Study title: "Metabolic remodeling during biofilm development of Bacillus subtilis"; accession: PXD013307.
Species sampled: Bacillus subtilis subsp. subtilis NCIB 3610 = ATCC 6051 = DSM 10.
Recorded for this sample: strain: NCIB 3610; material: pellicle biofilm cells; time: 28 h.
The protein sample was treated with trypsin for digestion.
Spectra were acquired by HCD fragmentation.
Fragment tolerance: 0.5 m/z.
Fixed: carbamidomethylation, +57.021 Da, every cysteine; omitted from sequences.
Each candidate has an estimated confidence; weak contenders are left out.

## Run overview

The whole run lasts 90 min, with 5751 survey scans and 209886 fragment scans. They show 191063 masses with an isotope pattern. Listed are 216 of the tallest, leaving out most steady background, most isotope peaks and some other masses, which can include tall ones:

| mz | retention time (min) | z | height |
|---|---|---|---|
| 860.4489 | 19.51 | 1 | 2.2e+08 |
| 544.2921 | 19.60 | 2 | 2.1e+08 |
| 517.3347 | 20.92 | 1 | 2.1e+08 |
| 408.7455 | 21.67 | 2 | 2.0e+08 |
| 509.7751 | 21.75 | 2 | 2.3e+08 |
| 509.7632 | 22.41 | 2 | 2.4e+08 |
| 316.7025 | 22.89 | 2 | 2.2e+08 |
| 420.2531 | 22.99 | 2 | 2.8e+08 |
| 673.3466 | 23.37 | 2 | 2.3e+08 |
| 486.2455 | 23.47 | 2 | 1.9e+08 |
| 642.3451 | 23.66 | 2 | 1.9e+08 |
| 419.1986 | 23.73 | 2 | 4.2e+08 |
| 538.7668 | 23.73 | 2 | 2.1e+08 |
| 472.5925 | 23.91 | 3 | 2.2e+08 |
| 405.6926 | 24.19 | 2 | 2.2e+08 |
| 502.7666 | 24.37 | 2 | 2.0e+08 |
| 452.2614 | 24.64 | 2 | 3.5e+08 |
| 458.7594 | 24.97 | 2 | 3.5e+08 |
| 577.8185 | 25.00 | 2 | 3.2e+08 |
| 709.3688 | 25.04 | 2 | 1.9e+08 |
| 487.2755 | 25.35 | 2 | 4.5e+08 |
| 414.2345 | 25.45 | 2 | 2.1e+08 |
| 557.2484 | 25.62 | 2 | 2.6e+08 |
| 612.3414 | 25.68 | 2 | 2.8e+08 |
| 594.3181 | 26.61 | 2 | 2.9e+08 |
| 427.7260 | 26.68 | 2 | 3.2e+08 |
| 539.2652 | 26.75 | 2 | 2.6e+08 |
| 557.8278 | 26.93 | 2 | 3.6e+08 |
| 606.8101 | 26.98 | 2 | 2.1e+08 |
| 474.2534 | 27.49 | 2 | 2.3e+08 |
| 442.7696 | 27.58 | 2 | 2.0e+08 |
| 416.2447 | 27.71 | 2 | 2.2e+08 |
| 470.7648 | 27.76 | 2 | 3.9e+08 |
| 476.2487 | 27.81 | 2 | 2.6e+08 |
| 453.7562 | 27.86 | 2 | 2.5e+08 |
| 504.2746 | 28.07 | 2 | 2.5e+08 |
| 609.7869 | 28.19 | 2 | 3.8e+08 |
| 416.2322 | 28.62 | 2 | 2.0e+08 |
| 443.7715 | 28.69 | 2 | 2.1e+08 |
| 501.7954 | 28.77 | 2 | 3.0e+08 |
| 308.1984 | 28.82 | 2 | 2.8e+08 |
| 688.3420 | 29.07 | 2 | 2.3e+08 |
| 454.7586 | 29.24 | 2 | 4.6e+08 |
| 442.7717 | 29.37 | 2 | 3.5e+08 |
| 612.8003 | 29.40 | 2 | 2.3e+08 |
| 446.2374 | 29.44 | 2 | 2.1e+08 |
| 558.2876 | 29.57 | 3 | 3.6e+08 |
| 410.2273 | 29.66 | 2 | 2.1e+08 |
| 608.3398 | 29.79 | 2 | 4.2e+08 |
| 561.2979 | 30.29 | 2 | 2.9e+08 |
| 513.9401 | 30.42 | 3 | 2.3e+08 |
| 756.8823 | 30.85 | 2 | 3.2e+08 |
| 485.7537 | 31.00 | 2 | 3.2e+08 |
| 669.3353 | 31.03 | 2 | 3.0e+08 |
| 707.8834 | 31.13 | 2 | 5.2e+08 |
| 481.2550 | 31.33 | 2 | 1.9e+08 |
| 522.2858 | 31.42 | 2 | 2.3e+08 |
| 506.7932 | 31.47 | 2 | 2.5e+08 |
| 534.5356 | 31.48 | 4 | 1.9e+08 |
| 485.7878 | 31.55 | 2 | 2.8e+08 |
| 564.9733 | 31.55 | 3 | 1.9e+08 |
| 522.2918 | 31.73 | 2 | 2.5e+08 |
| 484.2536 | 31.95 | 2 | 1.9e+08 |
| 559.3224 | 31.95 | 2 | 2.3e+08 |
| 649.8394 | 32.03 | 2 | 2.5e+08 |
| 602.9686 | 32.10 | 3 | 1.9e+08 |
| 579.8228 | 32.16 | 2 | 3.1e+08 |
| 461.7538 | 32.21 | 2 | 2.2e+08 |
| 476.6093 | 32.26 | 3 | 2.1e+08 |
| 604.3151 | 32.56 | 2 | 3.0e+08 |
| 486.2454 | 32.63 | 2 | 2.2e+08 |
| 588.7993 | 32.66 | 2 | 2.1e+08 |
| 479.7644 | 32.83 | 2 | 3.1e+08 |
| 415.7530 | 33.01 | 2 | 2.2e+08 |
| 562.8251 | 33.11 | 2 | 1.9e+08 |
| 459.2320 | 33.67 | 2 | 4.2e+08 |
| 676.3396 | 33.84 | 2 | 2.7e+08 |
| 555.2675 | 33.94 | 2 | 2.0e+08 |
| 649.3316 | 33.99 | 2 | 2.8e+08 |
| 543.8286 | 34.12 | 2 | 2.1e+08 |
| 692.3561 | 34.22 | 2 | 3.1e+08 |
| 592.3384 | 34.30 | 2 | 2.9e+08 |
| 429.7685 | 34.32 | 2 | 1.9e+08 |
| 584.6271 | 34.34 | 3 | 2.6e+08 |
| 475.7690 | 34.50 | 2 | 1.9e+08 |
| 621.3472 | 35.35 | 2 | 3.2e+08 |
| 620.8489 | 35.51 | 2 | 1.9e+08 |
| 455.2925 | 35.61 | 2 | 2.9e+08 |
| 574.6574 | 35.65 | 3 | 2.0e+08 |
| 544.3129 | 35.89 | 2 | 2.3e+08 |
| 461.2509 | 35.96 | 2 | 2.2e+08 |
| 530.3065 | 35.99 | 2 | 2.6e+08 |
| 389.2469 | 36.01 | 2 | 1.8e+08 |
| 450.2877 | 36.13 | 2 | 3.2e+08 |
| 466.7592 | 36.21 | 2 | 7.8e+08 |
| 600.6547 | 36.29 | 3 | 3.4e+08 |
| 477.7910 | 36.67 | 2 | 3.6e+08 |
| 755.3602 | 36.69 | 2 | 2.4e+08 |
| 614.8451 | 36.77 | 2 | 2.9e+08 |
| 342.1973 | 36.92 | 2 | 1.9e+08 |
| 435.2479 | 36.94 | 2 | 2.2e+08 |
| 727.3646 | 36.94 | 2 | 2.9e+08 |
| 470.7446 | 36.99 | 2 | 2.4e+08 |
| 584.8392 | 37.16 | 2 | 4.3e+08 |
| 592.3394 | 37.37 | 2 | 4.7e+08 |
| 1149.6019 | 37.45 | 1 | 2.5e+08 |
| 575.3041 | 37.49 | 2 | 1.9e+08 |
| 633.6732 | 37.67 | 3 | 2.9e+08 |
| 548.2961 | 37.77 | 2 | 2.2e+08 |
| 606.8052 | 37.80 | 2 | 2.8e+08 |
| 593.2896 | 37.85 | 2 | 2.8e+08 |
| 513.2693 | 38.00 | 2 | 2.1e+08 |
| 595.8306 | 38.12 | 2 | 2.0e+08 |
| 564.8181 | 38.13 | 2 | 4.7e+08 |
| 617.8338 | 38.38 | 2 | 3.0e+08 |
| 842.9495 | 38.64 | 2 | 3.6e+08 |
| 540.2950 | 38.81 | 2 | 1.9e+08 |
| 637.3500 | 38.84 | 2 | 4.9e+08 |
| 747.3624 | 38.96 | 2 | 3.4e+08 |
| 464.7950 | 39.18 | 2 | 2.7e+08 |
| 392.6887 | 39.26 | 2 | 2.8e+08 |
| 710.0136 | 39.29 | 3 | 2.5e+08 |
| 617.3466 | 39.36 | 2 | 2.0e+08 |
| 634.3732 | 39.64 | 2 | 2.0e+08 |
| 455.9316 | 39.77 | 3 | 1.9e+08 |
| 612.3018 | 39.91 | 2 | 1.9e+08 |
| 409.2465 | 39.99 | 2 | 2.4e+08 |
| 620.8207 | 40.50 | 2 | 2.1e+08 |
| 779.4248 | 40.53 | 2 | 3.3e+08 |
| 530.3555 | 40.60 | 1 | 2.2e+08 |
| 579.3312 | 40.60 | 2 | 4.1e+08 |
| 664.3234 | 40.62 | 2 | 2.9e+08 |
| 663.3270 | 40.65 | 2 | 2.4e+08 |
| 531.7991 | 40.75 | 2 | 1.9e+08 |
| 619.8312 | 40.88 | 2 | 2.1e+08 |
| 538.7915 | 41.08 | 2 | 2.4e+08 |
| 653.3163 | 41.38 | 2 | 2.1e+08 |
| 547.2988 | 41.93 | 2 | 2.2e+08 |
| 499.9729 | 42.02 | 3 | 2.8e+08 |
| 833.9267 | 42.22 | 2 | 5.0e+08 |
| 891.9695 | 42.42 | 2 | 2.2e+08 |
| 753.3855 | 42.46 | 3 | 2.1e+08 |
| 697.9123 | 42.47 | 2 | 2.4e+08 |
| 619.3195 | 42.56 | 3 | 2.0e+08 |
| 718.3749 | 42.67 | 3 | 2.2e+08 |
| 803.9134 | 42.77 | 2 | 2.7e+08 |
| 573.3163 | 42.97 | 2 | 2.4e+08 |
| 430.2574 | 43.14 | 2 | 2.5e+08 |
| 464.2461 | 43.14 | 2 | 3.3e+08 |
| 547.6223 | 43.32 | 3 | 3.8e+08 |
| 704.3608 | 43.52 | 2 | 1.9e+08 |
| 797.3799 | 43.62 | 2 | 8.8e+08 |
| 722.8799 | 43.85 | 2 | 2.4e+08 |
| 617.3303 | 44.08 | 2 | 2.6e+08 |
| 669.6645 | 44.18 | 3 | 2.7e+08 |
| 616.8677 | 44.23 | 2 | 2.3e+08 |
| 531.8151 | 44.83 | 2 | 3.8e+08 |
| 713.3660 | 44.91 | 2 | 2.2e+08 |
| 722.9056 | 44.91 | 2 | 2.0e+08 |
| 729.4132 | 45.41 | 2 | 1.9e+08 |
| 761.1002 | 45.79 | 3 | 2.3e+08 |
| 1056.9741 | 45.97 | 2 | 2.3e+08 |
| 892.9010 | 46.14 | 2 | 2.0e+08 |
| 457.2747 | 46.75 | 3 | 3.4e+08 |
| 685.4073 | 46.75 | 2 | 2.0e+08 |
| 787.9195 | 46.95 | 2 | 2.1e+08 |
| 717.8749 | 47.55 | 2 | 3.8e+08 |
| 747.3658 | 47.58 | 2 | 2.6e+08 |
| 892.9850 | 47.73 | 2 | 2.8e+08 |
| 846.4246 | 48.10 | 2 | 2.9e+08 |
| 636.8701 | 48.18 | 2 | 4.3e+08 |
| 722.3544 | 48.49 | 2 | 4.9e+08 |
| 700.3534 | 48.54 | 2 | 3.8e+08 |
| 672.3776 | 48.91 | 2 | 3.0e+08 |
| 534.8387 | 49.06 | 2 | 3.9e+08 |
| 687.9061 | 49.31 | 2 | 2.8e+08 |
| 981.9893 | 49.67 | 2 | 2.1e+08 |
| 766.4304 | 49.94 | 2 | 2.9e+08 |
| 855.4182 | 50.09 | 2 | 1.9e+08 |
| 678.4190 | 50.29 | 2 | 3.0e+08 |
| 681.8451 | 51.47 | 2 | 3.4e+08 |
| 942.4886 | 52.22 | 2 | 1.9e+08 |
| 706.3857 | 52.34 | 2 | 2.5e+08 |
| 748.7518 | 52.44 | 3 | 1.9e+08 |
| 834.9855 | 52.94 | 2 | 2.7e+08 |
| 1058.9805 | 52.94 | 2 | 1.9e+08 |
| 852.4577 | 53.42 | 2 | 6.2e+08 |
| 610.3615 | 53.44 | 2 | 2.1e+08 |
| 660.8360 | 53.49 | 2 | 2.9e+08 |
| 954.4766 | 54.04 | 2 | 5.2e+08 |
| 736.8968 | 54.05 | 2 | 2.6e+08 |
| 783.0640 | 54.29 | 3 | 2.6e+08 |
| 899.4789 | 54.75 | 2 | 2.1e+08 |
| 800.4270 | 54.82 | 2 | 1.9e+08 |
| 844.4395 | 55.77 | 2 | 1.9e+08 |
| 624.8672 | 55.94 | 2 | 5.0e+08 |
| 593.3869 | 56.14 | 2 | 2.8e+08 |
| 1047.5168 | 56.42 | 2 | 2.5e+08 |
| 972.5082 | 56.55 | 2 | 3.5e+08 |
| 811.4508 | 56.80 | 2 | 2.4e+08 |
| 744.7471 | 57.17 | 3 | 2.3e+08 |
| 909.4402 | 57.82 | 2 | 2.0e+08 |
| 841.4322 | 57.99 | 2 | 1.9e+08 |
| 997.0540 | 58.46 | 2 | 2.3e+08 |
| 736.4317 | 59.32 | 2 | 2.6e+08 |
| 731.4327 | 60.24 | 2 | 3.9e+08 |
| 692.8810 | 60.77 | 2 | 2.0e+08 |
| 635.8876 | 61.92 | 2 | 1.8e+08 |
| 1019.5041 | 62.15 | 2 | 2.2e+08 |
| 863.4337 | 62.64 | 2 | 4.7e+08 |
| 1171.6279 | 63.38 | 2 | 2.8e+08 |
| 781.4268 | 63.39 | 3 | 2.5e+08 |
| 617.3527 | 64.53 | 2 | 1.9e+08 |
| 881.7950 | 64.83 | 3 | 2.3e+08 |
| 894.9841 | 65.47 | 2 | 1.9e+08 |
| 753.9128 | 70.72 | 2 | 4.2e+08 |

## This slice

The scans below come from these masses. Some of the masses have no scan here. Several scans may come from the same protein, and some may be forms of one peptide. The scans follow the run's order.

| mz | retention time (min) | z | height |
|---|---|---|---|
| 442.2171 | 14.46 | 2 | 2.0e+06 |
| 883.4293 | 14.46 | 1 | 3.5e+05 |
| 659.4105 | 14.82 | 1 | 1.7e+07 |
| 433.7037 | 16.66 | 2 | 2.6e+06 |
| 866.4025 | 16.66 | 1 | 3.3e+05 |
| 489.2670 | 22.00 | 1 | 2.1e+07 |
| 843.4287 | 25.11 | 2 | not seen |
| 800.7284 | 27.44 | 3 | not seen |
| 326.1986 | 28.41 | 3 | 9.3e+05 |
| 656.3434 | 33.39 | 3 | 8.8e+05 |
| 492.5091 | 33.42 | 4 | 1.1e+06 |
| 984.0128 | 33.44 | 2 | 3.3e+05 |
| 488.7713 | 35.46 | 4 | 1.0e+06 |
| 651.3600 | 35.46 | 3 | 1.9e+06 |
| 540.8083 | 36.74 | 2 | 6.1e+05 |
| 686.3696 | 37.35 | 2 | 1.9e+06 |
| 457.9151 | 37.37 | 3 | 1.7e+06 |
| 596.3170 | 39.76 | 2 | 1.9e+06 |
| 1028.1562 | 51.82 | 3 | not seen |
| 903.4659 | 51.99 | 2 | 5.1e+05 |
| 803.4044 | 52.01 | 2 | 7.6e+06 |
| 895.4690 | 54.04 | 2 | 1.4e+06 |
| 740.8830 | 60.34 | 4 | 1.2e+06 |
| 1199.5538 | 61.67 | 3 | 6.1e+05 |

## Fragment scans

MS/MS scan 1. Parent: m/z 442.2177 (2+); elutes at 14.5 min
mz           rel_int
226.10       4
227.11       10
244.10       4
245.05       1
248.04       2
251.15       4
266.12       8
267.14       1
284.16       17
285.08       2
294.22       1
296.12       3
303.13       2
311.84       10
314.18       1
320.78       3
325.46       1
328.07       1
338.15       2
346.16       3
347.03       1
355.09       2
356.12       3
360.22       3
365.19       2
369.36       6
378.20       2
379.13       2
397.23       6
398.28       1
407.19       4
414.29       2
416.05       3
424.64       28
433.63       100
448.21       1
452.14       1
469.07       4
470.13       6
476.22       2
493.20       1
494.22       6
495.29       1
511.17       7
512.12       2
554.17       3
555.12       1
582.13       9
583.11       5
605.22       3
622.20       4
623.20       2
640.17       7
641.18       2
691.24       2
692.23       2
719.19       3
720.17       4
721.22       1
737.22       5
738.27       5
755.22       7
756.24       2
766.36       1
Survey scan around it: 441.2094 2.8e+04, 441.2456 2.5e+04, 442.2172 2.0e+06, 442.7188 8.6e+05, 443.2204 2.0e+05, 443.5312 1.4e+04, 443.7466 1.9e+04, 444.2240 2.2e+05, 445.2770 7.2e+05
Possible sequences:
1. QDENLHK: firm
From: Biotin carboxyl carrier protein of acetyl-CoA carboxylase (accB, P49786)
Peak labels: 284.16 (y2), 397.23 (y3), 511.17 (y4), 640.17 (y5), 755.22 (y6), 244.10 (b2), 266.12 (y2-H2O), 494.22 (y4-NH3), 622.20 (y5-H2O), 311.84 (y5-H2O++), 738.27 (y6-NH3), 226.10 (b2-H2O), 227.11 (b2-NH3), 356.12 (b3-NH3), 469.07 (b4-H2O), 470.13 (b4-NH3), 582.13 (b5-H2O), 719.19 (b6-H2O), 720.17 (b6-NH3), 398.28 (y3 iso1), 495.29 (y4-NH3 iso1), 512.12 (y4 iso1), 641.18 (y5 iso1), 721.22 (b6-NH3 iso1), 756.24 (y6 iso1)

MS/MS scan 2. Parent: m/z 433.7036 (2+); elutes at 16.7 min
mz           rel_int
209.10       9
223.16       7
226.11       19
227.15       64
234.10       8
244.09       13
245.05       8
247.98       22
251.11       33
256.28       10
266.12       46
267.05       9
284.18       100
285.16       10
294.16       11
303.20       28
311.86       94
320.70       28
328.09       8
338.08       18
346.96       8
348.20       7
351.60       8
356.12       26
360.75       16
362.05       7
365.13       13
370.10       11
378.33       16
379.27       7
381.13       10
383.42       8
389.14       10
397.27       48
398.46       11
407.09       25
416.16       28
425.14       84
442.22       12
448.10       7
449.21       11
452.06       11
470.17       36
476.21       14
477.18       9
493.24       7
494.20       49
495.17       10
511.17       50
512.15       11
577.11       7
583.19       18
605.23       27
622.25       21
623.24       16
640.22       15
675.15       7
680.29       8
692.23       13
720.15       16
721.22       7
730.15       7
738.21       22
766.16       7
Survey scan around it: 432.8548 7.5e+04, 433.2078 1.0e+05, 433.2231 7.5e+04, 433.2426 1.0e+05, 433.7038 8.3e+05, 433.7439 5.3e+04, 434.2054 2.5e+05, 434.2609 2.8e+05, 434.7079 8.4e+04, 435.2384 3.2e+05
Against scan 1, this peptide measures about 17.03 Da lighter. Recurring here: that scan's y2, y3, y4 and y5. Moved by the same mass: that scan's b2 to 227.15.
Possible sequences:
1. [Gln->pyro-Glu]-QDENLHK: firm
From: Biotin carboxyl carrier protein of acetyl-CoA carboxylase (accB, P49786)
Peak labels: 284.18 (y2), 397.27 (y3), 511.17 (y4), 256.28 (y4++), 640.22 (y5), 320.70 (y5++), 378.33 (y6++), 227.15 (b2), 356.12 (b3), 470.17 (b4), 583.19 (b5), 266.12 (y2-H2O), 209.10 (b2-H2O), 338.08 (b3-H2O), 452.06 (b4-H2O), 328.09 (a3), 425.14 (precursor-H2O++), 398.46 (y3 iso1), 512.15 (y4 iso1)

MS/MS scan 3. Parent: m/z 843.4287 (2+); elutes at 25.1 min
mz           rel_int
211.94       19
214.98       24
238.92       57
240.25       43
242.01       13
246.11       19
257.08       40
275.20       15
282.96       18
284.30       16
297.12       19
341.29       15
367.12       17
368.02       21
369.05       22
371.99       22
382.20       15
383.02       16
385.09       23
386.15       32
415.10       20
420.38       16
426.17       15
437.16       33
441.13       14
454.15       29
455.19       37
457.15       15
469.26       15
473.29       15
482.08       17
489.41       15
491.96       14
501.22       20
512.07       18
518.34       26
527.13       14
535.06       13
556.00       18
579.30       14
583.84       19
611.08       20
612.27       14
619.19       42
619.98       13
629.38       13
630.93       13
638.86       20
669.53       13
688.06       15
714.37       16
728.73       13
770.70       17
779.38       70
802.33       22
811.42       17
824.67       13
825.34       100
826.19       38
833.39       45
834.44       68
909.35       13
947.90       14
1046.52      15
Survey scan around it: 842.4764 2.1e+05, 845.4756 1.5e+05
Possible sequences:
1. QQQSPANVTLTDQQK: firm
From: Uncharacterized protein YckD (yckD, P42402)
Peak labels: 275.20 (y2), 518.34 (y4), 619.19 (y5), 833.39 (y7), 1046.52 (y9), 779.38 (y14++), 257.08 (b2), 385.09 (b3), 501.22 (y4-NH3), 714.37 (y6-H2O), 367.12 (b3-H2O), 368.02 (b3-NH3), 454.15 (b4-H2O), 455.19 (b4-NH3), 834.44 (precursor-H2O++)

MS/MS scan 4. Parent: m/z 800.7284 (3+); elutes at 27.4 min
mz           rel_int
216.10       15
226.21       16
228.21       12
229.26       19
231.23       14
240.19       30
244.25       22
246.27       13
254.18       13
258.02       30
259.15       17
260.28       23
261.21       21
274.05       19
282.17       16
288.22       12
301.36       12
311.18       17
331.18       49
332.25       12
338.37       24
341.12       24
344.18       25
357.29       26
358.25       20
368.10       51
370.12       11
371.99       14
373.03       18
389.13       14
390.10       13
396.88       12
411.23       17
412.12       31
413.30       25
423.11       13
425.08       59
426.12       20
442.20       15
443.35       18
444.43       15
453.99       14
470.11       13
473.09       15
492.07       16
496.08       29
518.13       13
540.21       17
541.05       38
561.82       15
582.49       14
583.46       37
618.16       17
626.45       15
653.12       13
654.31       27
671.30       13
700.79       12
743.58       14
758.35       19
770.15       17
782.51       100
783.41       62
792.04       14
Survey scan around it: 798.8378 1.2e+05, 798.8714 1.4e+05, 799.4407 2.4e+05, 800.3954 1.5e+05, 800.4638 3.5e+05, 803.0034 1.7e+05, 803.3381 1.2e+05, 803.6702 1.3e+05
Possible sequences: not identified

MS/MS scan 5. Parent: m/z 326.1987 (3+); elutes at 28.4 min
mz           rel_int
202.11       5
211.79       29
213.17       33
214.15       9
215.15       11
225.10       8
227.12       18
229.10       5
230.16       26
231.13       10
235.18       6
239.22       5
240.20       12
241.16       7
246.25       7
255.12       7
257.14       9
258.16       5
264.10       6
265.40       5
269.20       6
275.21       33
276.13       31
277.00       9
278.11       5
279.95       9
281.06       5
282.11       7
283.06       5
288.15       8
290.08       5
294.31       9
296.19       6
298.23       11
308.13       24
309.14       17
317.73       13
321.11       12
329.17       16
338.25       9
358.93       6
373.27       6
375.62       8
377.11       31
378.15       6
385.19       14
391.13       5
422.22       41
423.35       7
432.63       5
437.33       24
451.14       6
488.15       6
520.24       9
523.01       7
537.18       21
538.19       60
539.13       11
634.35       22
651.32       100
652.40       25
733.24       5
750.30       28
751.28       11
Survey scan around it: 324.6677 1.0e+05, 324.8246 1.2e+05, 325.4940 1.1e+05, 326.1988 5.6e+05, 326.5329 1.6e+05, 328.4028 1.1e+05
Possible sequences:
1. LLVNDFKK: good
From: Uncharacterized protein YraH (yraH, O07918)
Peak labels: 275.21 (y2), 422.22 (y3), 537.18 (y4), 651.32 (y5), 750.30 (y6), 375.62 (y6++), 227.12 (b2), 257.14 (y2-H2O), 520.24 (y4-NH3), 298.23 (a3), 423.35 (y3 iso1), 652.40 (y5 iso1), 751.28 (y6 iso1)

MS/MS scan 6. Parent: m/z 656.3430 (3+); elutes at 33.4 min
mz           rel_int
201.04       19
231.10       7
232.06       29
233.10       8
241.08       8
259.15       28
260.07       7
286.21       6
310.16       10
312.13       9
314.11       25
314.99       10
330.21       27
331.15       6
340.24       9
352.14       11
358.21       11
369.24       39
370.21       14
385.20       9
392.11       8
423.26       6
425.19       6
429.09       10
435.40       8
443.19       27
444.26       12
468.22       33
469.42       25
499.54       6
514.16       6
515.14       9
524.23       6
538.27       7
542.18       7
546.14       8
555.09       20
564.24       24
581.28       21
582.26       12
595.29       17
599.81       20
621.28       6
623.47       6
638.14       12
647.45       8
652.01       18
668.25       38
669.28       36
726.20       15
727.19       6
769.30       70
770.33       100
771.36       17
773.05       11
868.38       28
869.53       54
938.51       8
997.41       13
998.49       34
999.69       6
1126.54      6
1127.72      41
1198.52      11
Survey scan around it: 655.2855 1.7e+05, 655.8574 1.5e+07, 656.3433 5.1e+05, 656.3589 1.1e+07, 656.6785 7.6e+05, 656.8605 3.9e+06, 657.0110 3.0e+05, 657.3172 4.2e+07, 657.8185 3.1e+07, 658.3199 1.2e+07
Possible sequences:
1. VAHFRDPDHNLIEIYK: good
From: Uncharacterized protein YraH (yraH, O07918)
Peak labels: 310.16 (y2), 423.26 (y3), 515.14 (y8++), 621.28 (y10++), 599.81 (y14+++), 623.47 (y15+++), 726.20 (b6), 938.51 (b8), 538.27 (b9++), 595.29 (b10++), 652.01 (b11++), 773.05 (b13++), 647.45 (y5-H2O), 1126.54 (y9-H2O), 727.19 (b6 iso1)

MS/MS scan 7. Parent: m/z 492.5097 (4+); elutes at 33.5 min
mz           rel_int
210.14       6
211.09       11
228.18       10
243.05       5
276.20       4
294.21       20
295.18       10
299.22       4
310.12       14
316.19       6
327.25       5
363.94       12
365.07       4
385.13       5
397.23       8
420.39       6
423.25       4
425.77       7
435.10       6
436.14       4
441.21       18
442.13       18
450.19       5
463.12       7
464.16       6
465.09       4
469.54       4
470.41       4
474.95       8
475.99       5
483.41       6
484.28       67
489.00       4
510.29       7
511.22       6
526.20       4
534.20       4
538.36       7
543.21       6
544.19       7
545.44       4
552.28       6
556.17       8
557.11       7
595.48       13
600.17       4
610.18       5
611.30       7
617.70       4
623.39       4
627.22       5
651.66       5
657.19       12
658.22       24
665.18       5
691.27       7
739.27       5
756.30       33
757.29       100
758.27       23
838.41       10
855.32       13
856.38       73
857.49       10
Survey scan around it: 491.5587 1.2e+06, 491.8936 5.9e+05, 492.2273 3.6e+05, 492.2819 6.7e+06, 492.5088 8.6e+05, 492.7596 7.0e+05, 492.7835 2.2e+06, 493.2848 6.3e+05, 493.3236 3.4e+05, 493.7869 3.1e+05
Same neutral mass as scan 6, in a different charge state and at about the same time. Recurring here: scan 6's b10++, y2 and y3.
Possible sequences:
1. VAHFRDPDHNLIEIYK: firm
From: Uncharacterized protein YraH (yraH, O07918)
Peak labels: 310.12 (y2), 423.25 (y3), 552.28 (y4), 757.29 (y12++), 228.18 (b4++), 611.30 (b5), 363.94 (b6++), 595.48 (b10++), 397.23 (b10+++)

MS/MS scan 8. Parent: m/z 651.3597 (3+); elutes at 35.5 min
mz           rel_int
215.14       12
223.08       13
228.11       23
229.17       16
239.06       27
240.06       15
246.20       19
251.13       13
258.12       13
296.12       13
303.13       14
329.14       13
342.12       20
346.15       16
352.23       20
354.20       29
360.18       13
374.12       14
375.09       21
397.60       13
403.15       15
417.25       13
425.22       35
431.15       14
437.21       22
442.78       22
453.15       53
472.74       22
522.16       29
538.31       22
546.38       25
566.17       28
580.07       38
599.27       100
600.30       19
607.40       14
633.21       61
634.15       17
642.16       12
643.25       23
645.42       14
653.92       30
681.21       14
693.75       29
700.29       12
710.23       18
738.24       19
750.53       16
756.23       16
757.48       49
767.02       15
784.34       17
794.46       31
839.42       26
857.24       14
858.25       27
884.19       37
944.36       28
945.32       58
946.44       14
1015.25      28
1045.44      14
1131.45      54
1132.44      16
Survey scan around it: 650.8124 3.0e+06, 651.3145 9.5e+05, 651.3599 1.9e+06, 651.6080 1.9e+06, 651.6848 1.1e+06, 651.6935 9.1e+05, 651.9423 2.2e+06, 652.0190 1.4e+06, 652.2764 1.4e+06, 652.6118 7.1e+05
Possible sequences:
1. LTTHILDLTCGKPAANVK: firm
From: 5-hydroxyisourate hydrolase (pucM, O32142)
Peak labels: 246.20 (y2), 360.18 (y3), 431.15 (y4), 599.27 (y6), 784.34 (y8), 944.36 (y9), 472.74 (y9++), 1045.44 (y10), 693.75 (y13++), 750.53 (y14++), 546.38 (y15+++), 215.14 (b2), 453.15 (b4), 566.17 (b5), 794.46 (b7), 397.60 (b7++), 228.11 (y2-H2O), 342.12 (y3-H2O), 425.22 (y12+++ or a4), 580.07 (y11++ or y16+++), 645.42 (precursor-H2O+++), 600.30 (y6 iso1)

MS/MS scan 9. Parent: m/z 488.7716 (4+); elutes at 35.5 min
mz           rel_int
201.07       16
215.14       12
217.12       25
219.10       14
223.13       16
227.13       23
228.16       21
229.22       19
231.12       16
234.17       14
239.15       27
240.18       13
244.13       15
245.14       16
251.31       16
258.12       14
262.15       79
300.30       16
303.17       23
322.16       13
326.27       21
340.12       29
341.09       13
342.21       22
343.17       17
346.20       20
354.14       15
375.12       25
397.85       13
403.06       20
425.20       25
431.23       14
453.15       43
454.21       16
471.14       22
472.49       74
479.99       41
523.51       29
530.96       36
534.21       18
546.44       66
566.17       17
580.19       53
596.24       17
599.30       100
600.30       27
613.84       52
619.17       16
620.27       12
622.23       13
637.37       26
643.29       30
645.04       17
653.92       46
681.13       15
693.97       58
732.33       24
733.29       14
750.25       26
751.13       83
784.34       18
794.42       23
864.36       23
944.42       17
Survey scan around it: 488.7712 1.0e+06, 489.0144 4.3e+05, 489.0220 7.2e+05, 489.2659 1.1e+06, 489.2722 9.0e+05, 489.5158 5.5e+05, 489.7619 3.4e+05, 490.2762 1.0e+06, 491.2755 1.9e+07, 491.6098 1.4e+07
The same neutral mass as scan 8, in a different charge state and at about the same time. The peaks in common include scan 8's b7++, y4, y6, y8, y9, y9++, y13++ and y15+++.
Possible sequences:
1. LTTHILDLTCGKPAANVK: firm
From: 5-hydroxyisourate hydrolase (pucM, O32142)
Peak labels: 431.23 (y4), 599.30 (y6), 784.34 (y8), 944.42 (y9), 472.49 (y9++), 523.51 (y10++), 637.37 (y12++), 693.97 (y13++), 546.44 (y15+++), 215.14 (b2), 453.15 (b4), 227.13 (b4++), 794.42 (b7), 397.85 (b7++), 342.21 (y3-H2O), 580.19 (y11++ or y16+++), 454.21 (b4 iso1), 600.30 (y6 iso1)

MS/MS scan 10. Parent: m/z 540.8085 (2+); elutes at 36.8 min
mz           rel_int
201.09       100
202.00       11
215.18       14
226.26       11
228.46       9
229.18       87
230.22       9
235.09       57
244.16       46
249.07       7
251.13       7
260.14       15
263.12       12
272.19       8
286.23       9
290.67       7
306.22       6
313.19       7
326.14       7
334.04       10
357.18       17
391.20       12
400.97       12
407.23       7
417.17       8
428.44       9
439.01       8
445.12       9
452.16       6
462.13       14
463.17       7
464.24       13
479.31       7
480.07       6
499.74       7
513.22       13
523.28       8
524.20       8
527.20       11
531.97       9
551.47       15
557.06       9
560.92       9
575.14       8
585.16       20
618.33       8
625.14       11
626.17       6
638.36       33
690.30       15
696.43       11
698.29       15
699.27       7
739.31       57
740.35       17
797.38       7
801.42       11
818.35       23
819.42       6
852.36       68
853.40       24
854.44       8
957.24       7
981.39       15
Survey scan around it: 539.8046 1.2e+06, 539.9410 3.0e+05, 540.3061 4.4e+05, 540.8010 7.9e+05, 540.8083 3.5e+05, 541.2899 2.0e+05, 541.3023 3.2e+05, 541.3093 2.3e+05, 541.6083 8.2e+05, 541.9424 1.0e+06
Possible sequences:
1. YVQYGILPK: firm
From: Uncharacterized protein YckD (yckD, P42402)
Peak labels: 244.16 (y2), 357.18 (y3), 527.20 (y5), 690.30 (y6), 818.35 (y7), 263.12 (b2), 391.20 (b3), 801.42 (y7-NH3), 235.09 (a2), 531.97 (precursor-H2O++)

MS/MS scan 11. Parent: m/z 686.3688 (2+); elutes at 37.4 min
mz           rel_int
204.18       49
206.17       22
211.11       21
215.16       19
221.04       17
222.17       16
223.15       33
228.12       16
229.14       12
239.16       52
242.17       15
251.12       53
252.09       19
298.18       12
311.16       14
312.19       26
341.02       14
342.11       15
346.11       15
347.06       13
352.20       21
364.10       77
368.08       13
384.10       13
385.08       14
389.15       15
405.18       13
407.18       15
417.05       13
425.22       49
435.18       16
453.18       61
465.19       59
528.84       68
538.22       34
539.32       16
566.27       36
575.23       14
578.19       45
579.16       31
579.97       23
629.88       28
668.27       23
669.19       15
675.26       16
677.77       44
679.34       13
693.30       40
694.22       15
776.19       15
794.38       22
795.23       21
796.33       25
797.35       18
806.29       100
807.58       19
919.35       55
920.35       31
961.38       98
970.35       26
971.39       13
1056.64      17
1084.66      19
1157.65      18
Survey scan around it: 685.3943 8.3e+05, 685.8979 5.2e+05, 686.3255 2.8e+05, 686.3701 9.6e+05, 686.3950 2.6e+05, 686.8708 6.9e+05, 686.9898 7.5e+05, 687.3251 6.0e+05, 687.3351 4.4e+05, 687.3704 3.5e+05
Relative to scan 8, this peptide measures about 580.33 Da lighter. Shared peaks include that scan's b2, b4, b5 and b7. Moved by the same mass: scan 8's y8 to 204.18 (y2 here), y9 to 364.10 (y3 here), y10 to 465.19 (y4 here).
Possible sequences:
1. LTTHILDLTCGK: firm
From: 5-hydroxyisourate hydrolase (pucM, O32142)
Peak labels: 204.18 (y2), 364.10 (y3), 465.19 (y4), 578.19 (y5), 693.30 (y6), 806.29 (y7), 919.35 (y8), 1056.64 (y9), 528.84 (y9++), 1157.65 (y10), 629.88 (y11++), 215.16 (b2), 453.18 (b4), 566.27 (b5), 679.34 (b6), 794.38 (b7), 346.11 (y3-H2O), 675.26 (y6-H2O), 298.18 (b3-H2O), 435.18 (b4-H2O), 425.22 (a4), 677.77 (precursor-H2O++), 694.22 (y6 iso1), 920.35 (y8 iso1)

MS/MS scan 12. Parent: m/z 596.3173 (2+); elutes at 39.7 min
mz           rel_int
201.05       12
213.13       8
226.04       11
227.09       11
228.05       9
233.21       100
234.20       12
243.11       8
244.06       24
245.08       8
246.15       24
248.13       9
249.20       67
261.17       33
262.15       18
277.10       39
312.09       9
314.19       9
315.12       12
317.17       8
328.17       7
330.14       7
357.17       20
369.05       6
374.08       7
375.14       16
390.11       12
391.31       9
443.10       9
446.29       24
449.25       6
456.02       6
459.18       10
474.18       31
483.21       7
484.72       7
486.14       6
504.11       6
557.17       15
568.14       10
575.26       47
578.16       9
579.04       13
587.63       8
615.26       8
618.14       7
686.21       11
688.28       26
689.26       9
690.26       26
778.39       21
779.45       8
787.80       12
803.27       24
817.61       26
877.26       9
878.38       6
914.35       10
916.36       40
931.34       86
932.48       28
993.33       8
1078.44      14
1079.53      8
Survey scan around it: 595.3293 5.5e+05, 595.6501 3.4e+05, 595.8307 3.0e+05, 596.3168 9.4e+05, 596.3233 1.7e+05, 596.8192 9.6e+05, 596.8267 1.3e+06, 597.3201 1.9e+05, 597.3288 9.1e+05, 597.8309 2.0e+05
Possible sequences:
1. LFNEIEAEVK: firm
From: Biotin carboxyl carrier protein of acetyl-CoA carboxylase (accB, P49786)
Peak labels: 246.15 (y2), 446.29 (y4), 575.26 (y5), 688.28 (y6), 931.34 (y8), 1078.44 (y9), 261.17 (b2), 504.11 (b4), 557.17 (y5-H2O), 914.35 (y8-NH3), 243.11 (b2-H2O), 486.14 (b4-H2O), 233.21 (a2), 357.17 (b3-H2O or y3-H2O), 375.14 (y3 or b3), 817.61 (y7 or b7), 689.26 (y6 iso1), 932.48 (y8 iso1), 1079.53 (y9 iso1)

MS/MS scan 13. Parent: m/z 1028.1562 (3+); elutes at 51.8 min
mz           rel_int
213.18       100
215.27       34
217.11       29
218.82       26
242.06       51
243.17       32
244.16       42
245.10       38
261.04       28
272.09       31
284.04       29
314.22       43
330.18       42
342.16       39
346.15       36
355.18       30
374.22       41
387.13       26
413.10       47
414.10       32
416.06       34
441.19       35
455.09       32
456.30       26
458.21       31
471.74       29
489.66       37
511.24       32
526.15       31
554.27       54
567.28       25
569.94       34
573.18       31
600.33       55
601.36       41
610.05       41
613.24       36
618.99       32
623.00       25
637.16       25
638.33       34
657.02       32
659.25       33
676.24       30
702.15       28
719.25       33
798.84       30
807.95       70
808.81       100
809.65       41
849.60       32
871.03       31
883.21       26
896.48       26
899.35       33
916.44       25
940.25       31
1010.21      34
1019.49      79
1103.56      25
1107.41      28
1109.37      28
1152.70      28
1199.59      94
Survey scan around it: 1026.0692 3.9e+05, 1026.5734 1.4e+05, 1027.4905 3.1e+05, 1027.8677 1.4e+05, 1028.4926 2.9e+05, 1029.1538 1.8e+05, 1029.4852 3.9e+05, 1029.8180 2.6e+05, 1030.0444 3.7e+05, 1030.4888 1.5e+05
Possible sequences:
1. TDLIQSNGLSGAMFWDFSGDSHQTLLNK: good
From: chitinase (A0A0A0R690)
Peak labels: 261.04 (y2), 374.22 (y3), 1199.59 (y11), 217.11 (b2), 330.18 (b3), 471.74 (b9++)

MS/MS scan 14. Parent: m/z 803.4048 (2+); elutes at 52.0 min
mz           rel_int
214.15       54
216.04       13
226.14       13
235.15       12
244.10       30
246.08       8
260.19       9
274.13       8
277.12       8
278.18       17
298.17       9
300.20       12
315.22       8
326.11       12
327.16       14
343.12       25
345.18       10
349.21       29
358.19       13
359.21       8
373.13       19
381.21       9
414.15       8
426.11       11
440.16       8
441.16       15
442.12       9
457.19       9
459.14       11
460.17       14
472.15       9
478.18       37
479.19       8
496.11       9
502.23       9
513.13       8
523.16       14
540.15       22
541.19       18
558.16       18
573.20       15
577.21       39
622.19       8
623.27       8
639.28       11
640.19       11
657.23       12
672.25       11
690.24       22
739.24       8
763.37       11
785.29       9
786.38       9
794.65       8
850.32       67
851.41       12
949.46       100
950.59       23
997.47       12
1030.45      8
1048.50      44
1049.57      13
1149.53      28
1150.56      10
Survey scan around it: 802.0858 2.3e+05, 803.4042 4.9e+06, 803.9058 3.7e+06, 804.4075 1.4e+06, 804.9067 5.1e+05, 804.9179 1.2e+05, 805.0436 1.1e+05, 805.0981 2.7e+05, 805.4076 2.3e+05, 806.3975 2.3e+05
Possible sequences:
1. VNENTVVCIVEAMK: firm
From: Biotin carboxyl carrier protein of acetyl-CoA carboxylase (accB, P49786)
Peak labels: 278.18 (y2), 349.21 (y3), 478.18 (y4), 577.21 (y5), 690.24 (y6), 850.32 (y7), 949.46 (y8), 1048.50 (y9), 1149.53 (y10), 214.15 (b2), 343.12 (b3), 457.19 (b4), 558.16 (b5), 657.23 (b6), 260.19 (y2-H2O), 460.17 (y4-H2O), 1030.45 (y9-H2O), 326.11 (b3-NH3), 440.16 (b4-NH3), 540.15 (b5-H2O), 639.28 (b6-H2O), 739.24 (b7-NH3), 479.19 (y4 iso1), 851.41 (y7 iso1), 950.59 (y8 iso1), 1049.57 (y9 iso1), 1150.56 (y10 iso1)

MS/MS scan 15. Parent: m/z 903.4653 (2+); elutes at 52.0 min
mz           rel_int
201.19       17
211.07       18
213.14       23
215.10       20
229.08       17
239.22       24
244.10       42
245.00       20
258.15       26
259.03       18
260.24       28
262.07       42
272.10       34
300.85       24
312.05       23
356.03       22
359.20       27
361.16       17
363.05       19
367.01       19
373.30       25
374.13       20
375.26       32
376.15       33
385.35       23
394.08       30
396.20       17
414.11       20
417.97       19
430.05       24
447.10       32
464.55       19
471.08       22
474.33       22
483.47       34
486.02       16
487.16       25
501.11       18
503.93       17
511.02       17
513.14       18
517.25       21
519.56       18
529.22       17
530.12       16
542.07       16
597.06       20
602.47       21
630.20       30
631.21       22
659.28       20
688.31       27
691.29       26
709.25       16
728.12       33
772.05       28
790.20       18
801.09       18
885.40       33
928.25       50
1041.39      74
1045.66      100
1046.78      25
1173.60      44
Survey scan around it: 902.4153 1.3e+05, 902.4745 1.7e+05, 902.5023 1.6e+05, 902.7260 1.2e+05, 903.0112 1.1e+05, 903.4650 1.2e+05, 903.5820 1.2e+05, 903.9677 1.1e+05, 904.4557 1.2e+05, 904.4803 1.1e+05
Possible sequences:
1. NM[Oxidation]NAADQPFLTIVTVR: firm
From: 5-hydroxyisourate hydrolase (pucM, O32142)
Peak labels: 375.26 (y3), 474.33 (y4), 688.31 (y6), 1045.66 (y9), 1173.60 (y10), 262.07 (b2), 376.15 (b3), 447.10 (b4), 244.10 (b2-H2O), 430.05 (b4-NH3), 501.11 (b5-NH3), 1046.78 (y9 iso1)

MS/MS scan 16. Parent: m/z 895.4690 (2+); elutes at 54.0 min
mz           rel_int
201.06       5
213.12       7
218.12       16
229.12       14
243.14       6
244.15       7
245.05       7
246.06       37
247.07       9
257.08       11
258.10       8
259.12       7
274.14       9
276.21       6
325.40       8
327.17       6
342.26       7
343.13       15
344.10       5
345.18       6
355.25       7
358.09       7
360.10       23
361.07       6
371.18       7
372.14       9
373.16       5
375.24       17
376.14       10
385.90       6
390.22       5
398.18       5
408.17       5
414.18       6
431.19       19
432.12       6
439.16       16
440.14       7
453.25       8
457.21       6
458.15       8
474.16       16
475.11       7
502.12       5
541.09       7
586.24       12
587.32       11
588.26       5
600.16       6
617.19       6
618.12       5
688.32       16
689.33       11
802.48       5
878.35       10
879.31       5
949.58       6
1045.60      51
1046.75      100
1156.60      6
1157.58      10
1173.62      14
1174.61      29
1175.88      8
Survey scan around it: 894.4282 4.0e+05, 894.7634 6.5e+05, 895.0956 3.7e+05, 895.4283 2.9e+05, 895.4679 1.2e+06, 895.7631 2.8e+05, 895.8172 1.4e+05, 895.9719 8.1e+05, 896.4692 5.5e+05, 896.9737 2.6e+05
Compared with scan 15, this peptide measures about 15.99 Da lighter. The peaks in common include that scan's y3, y6, y9 and y10. Shifted by that mass: that scan's b2 to 246.06, b3 to 360.10, b4 to 431.19.
Possible sequences:
1. NMNAADQPFLTIVTVR: firm
From: 5-hydroxyisourate hydrolase (pucM, O32142)
Peak labels: 274.14 (y2), 375.24 (y3), 587.32 (y5), 688.32 (y6), 1045.60 (y9), 1173.62 (y10), 246.06 (b2), 360.10 (b3), 431.19 (b4), 502.12 (b5), 617.19 (b6), 257.08 (y2-NH3), 358.09 (y3-NH3), 457.21 (y4-NH3), 1156.60 (y10-NH3), 229.12 (b2-NH3), 343.13 (b3-NH3), 414.18 (b4-NH3), 600.16 (b6-NH3), 218.12 (a2), 474.16 (a5 or y4), 361.07 (b3 iso1), 432.12 (b4 iso1), 588.26 (y5 iso1)

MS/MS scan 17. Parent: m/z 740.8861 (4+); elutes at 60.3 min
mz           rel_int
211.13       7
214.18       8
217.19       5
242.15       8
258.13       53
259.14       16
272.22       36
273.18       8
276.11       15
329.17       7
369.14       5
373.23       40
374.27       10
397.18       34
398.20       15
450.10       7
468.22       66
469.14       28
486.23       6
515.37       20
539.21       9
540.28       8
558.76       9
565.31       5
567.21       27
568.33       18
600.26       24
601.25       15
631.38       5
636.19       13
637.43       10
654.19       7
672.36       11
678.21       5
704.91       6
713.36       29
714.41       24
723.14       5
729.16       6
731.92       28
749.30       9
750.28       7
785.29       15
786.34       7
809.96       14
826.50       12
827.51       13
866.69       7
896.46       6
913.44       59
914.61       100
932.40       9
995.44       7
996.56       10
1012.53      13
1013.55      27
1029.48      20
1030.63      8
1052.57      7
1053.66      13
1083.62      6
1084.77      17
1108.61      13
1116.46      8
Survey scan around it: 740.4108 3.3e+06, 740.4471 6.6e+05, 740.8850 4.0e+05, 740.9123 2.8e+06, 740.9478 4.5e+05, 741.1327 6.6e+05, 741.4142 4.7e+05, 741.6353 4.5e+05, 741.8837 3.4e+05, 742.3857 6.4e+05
Possible sequences:
1. FQLADPDAHYHIPLLLSPFGYQVYR: firm
From: 5-hydroxyisourate hydrolase (pucM, O32142)
Peak labels: 565.31 (y4), 785.29 (y6), 932.40 (y7), 1029.48 (y8), 515.37 (y8++), 1116.46 (y9), 558.76 (y9++), 276.11 (b2), 672.36 (b6), 995.44 (b9), 704.91 (b12++), 809.96 (b14++), 866.69 (b15++), 1012.53 (y8-NH3), 258.13 (b2-H2O), 654.19 (b6-H2O), 786.34 (y6 iso1), 1030.63 (y8 iso1)

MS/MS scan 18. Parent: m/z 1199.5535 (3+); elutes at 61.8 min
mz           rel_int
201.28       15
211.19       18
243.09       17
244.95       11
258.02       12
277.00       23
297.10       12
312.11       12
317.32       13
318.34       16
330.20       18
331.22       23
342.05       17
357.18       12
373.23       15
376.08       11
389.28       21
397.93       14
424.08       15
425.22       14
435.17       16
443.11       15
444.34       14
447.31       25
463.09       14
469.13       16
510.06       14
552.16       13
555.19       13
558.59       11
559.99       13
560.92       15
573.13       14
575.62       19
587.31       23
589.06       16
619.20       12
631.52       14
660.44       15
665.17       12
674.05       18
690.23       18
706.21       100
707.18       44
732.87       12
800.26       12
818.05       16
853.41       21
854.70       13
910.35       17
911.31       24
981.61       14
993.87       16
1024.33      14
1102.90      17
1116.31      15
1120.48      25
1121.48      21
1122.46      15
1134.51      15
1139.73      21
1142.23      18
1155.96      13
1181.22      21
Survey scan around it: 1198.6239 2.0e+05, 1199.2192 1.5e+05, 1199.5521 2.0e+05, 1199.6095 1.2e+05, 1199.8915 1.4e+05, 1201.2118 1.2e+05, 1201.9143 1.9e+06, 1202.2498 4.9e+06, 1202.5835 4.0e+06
Possible sequences: unassigned

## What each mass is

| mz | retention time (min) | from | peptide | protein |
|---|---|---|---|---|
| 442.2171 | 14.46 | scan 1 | QDENLHK | accB |
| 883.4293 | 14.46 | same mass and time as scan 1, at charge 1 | QDENLHK | accB |
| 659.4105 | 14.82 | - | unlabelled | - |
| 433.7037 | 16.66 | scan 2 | [Gln->pyro-Glu]-QDENLHK | accB |
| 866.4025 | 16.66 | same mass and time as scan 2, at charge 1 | [Gln->pyro-Glu]-QDENLHK | accB |
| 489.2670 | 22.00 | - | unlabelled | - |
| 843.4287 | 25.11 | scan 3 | QQQSPANVTLTDQQK | yckD |
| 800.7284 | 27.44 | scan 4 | unlabelled | - |
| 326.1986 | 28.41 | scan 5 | LLVNDFKK | yraH |
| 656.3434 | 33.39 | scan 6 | VAHFRDPDHNLIEIYK | yraH |
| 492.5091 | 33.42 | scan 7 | VAHFRDPDHNLIEIYK | yraH |
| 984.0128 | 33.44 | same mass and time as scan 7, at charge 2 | VAHFRDPDHNLIEIYK | yraH |
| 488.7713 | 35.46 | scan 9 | LTTHILDLTCGKPAANVK | pucM |
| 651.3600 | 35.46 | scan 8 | LTTHILDLTCGKPAANVK | pucM |
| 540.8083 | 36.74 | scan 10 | YVQYGILPK | yckD |
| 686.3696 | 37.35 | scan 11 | LTTHILDLTCGK | pucM |
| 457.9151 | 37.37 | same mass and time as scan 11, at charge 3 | LTTHILDLTCGK | pucM |
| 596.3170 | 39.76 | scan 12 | LFNEIEAEVK | accB |
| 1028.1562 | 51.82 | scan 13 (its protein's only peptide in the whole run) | TDLIQSNGLSGAMFWDFSGDSHQTLLNK | chitinase (A0A0A0R690) (rests on one peptide) |
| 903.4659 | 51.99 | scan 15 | NM[Oxidation]NAADQPFLTIVTVR | pucM |
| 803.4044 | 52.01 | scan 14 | VNENTVVCIVEAMK | accB |
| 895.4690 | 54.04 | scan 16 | NMNAADQPFLTIVTVR | pucM |
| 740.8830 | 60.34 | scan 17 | FQLADPDAHYHIPLLLSPFGYQVYR | pucM |
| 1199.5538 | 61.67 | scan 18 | unlabelled | - |

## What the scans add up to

- Scans 1, 2, 12 and 14: 3 peptides of Biotin carboxyl carrier protein of acetyl-CoA carboxylase (accB, P49786). These scans cover residues 77-83 and 110-133 of its 159 residues.
- Scans 3 and 10: 2 peptides of Uncharacterized protein YckD (yckD, P42402). These scans cover residues 30-44 and 65-73 of its 110 residues.
- Scans 5, 6 and 7: 2 peptides of Uncharacterized protein YraH (yraH, O07918). These scans cover residues 8-15 and 111-126 of its 128 residues.
- Scans 8, 9, 11, 15, 16 and 17: 4 peptides of 5-hydroxyisourate hydrolase (pucM, O32142). These scans cover residues 4-21 and 72-112 of its 114 residues.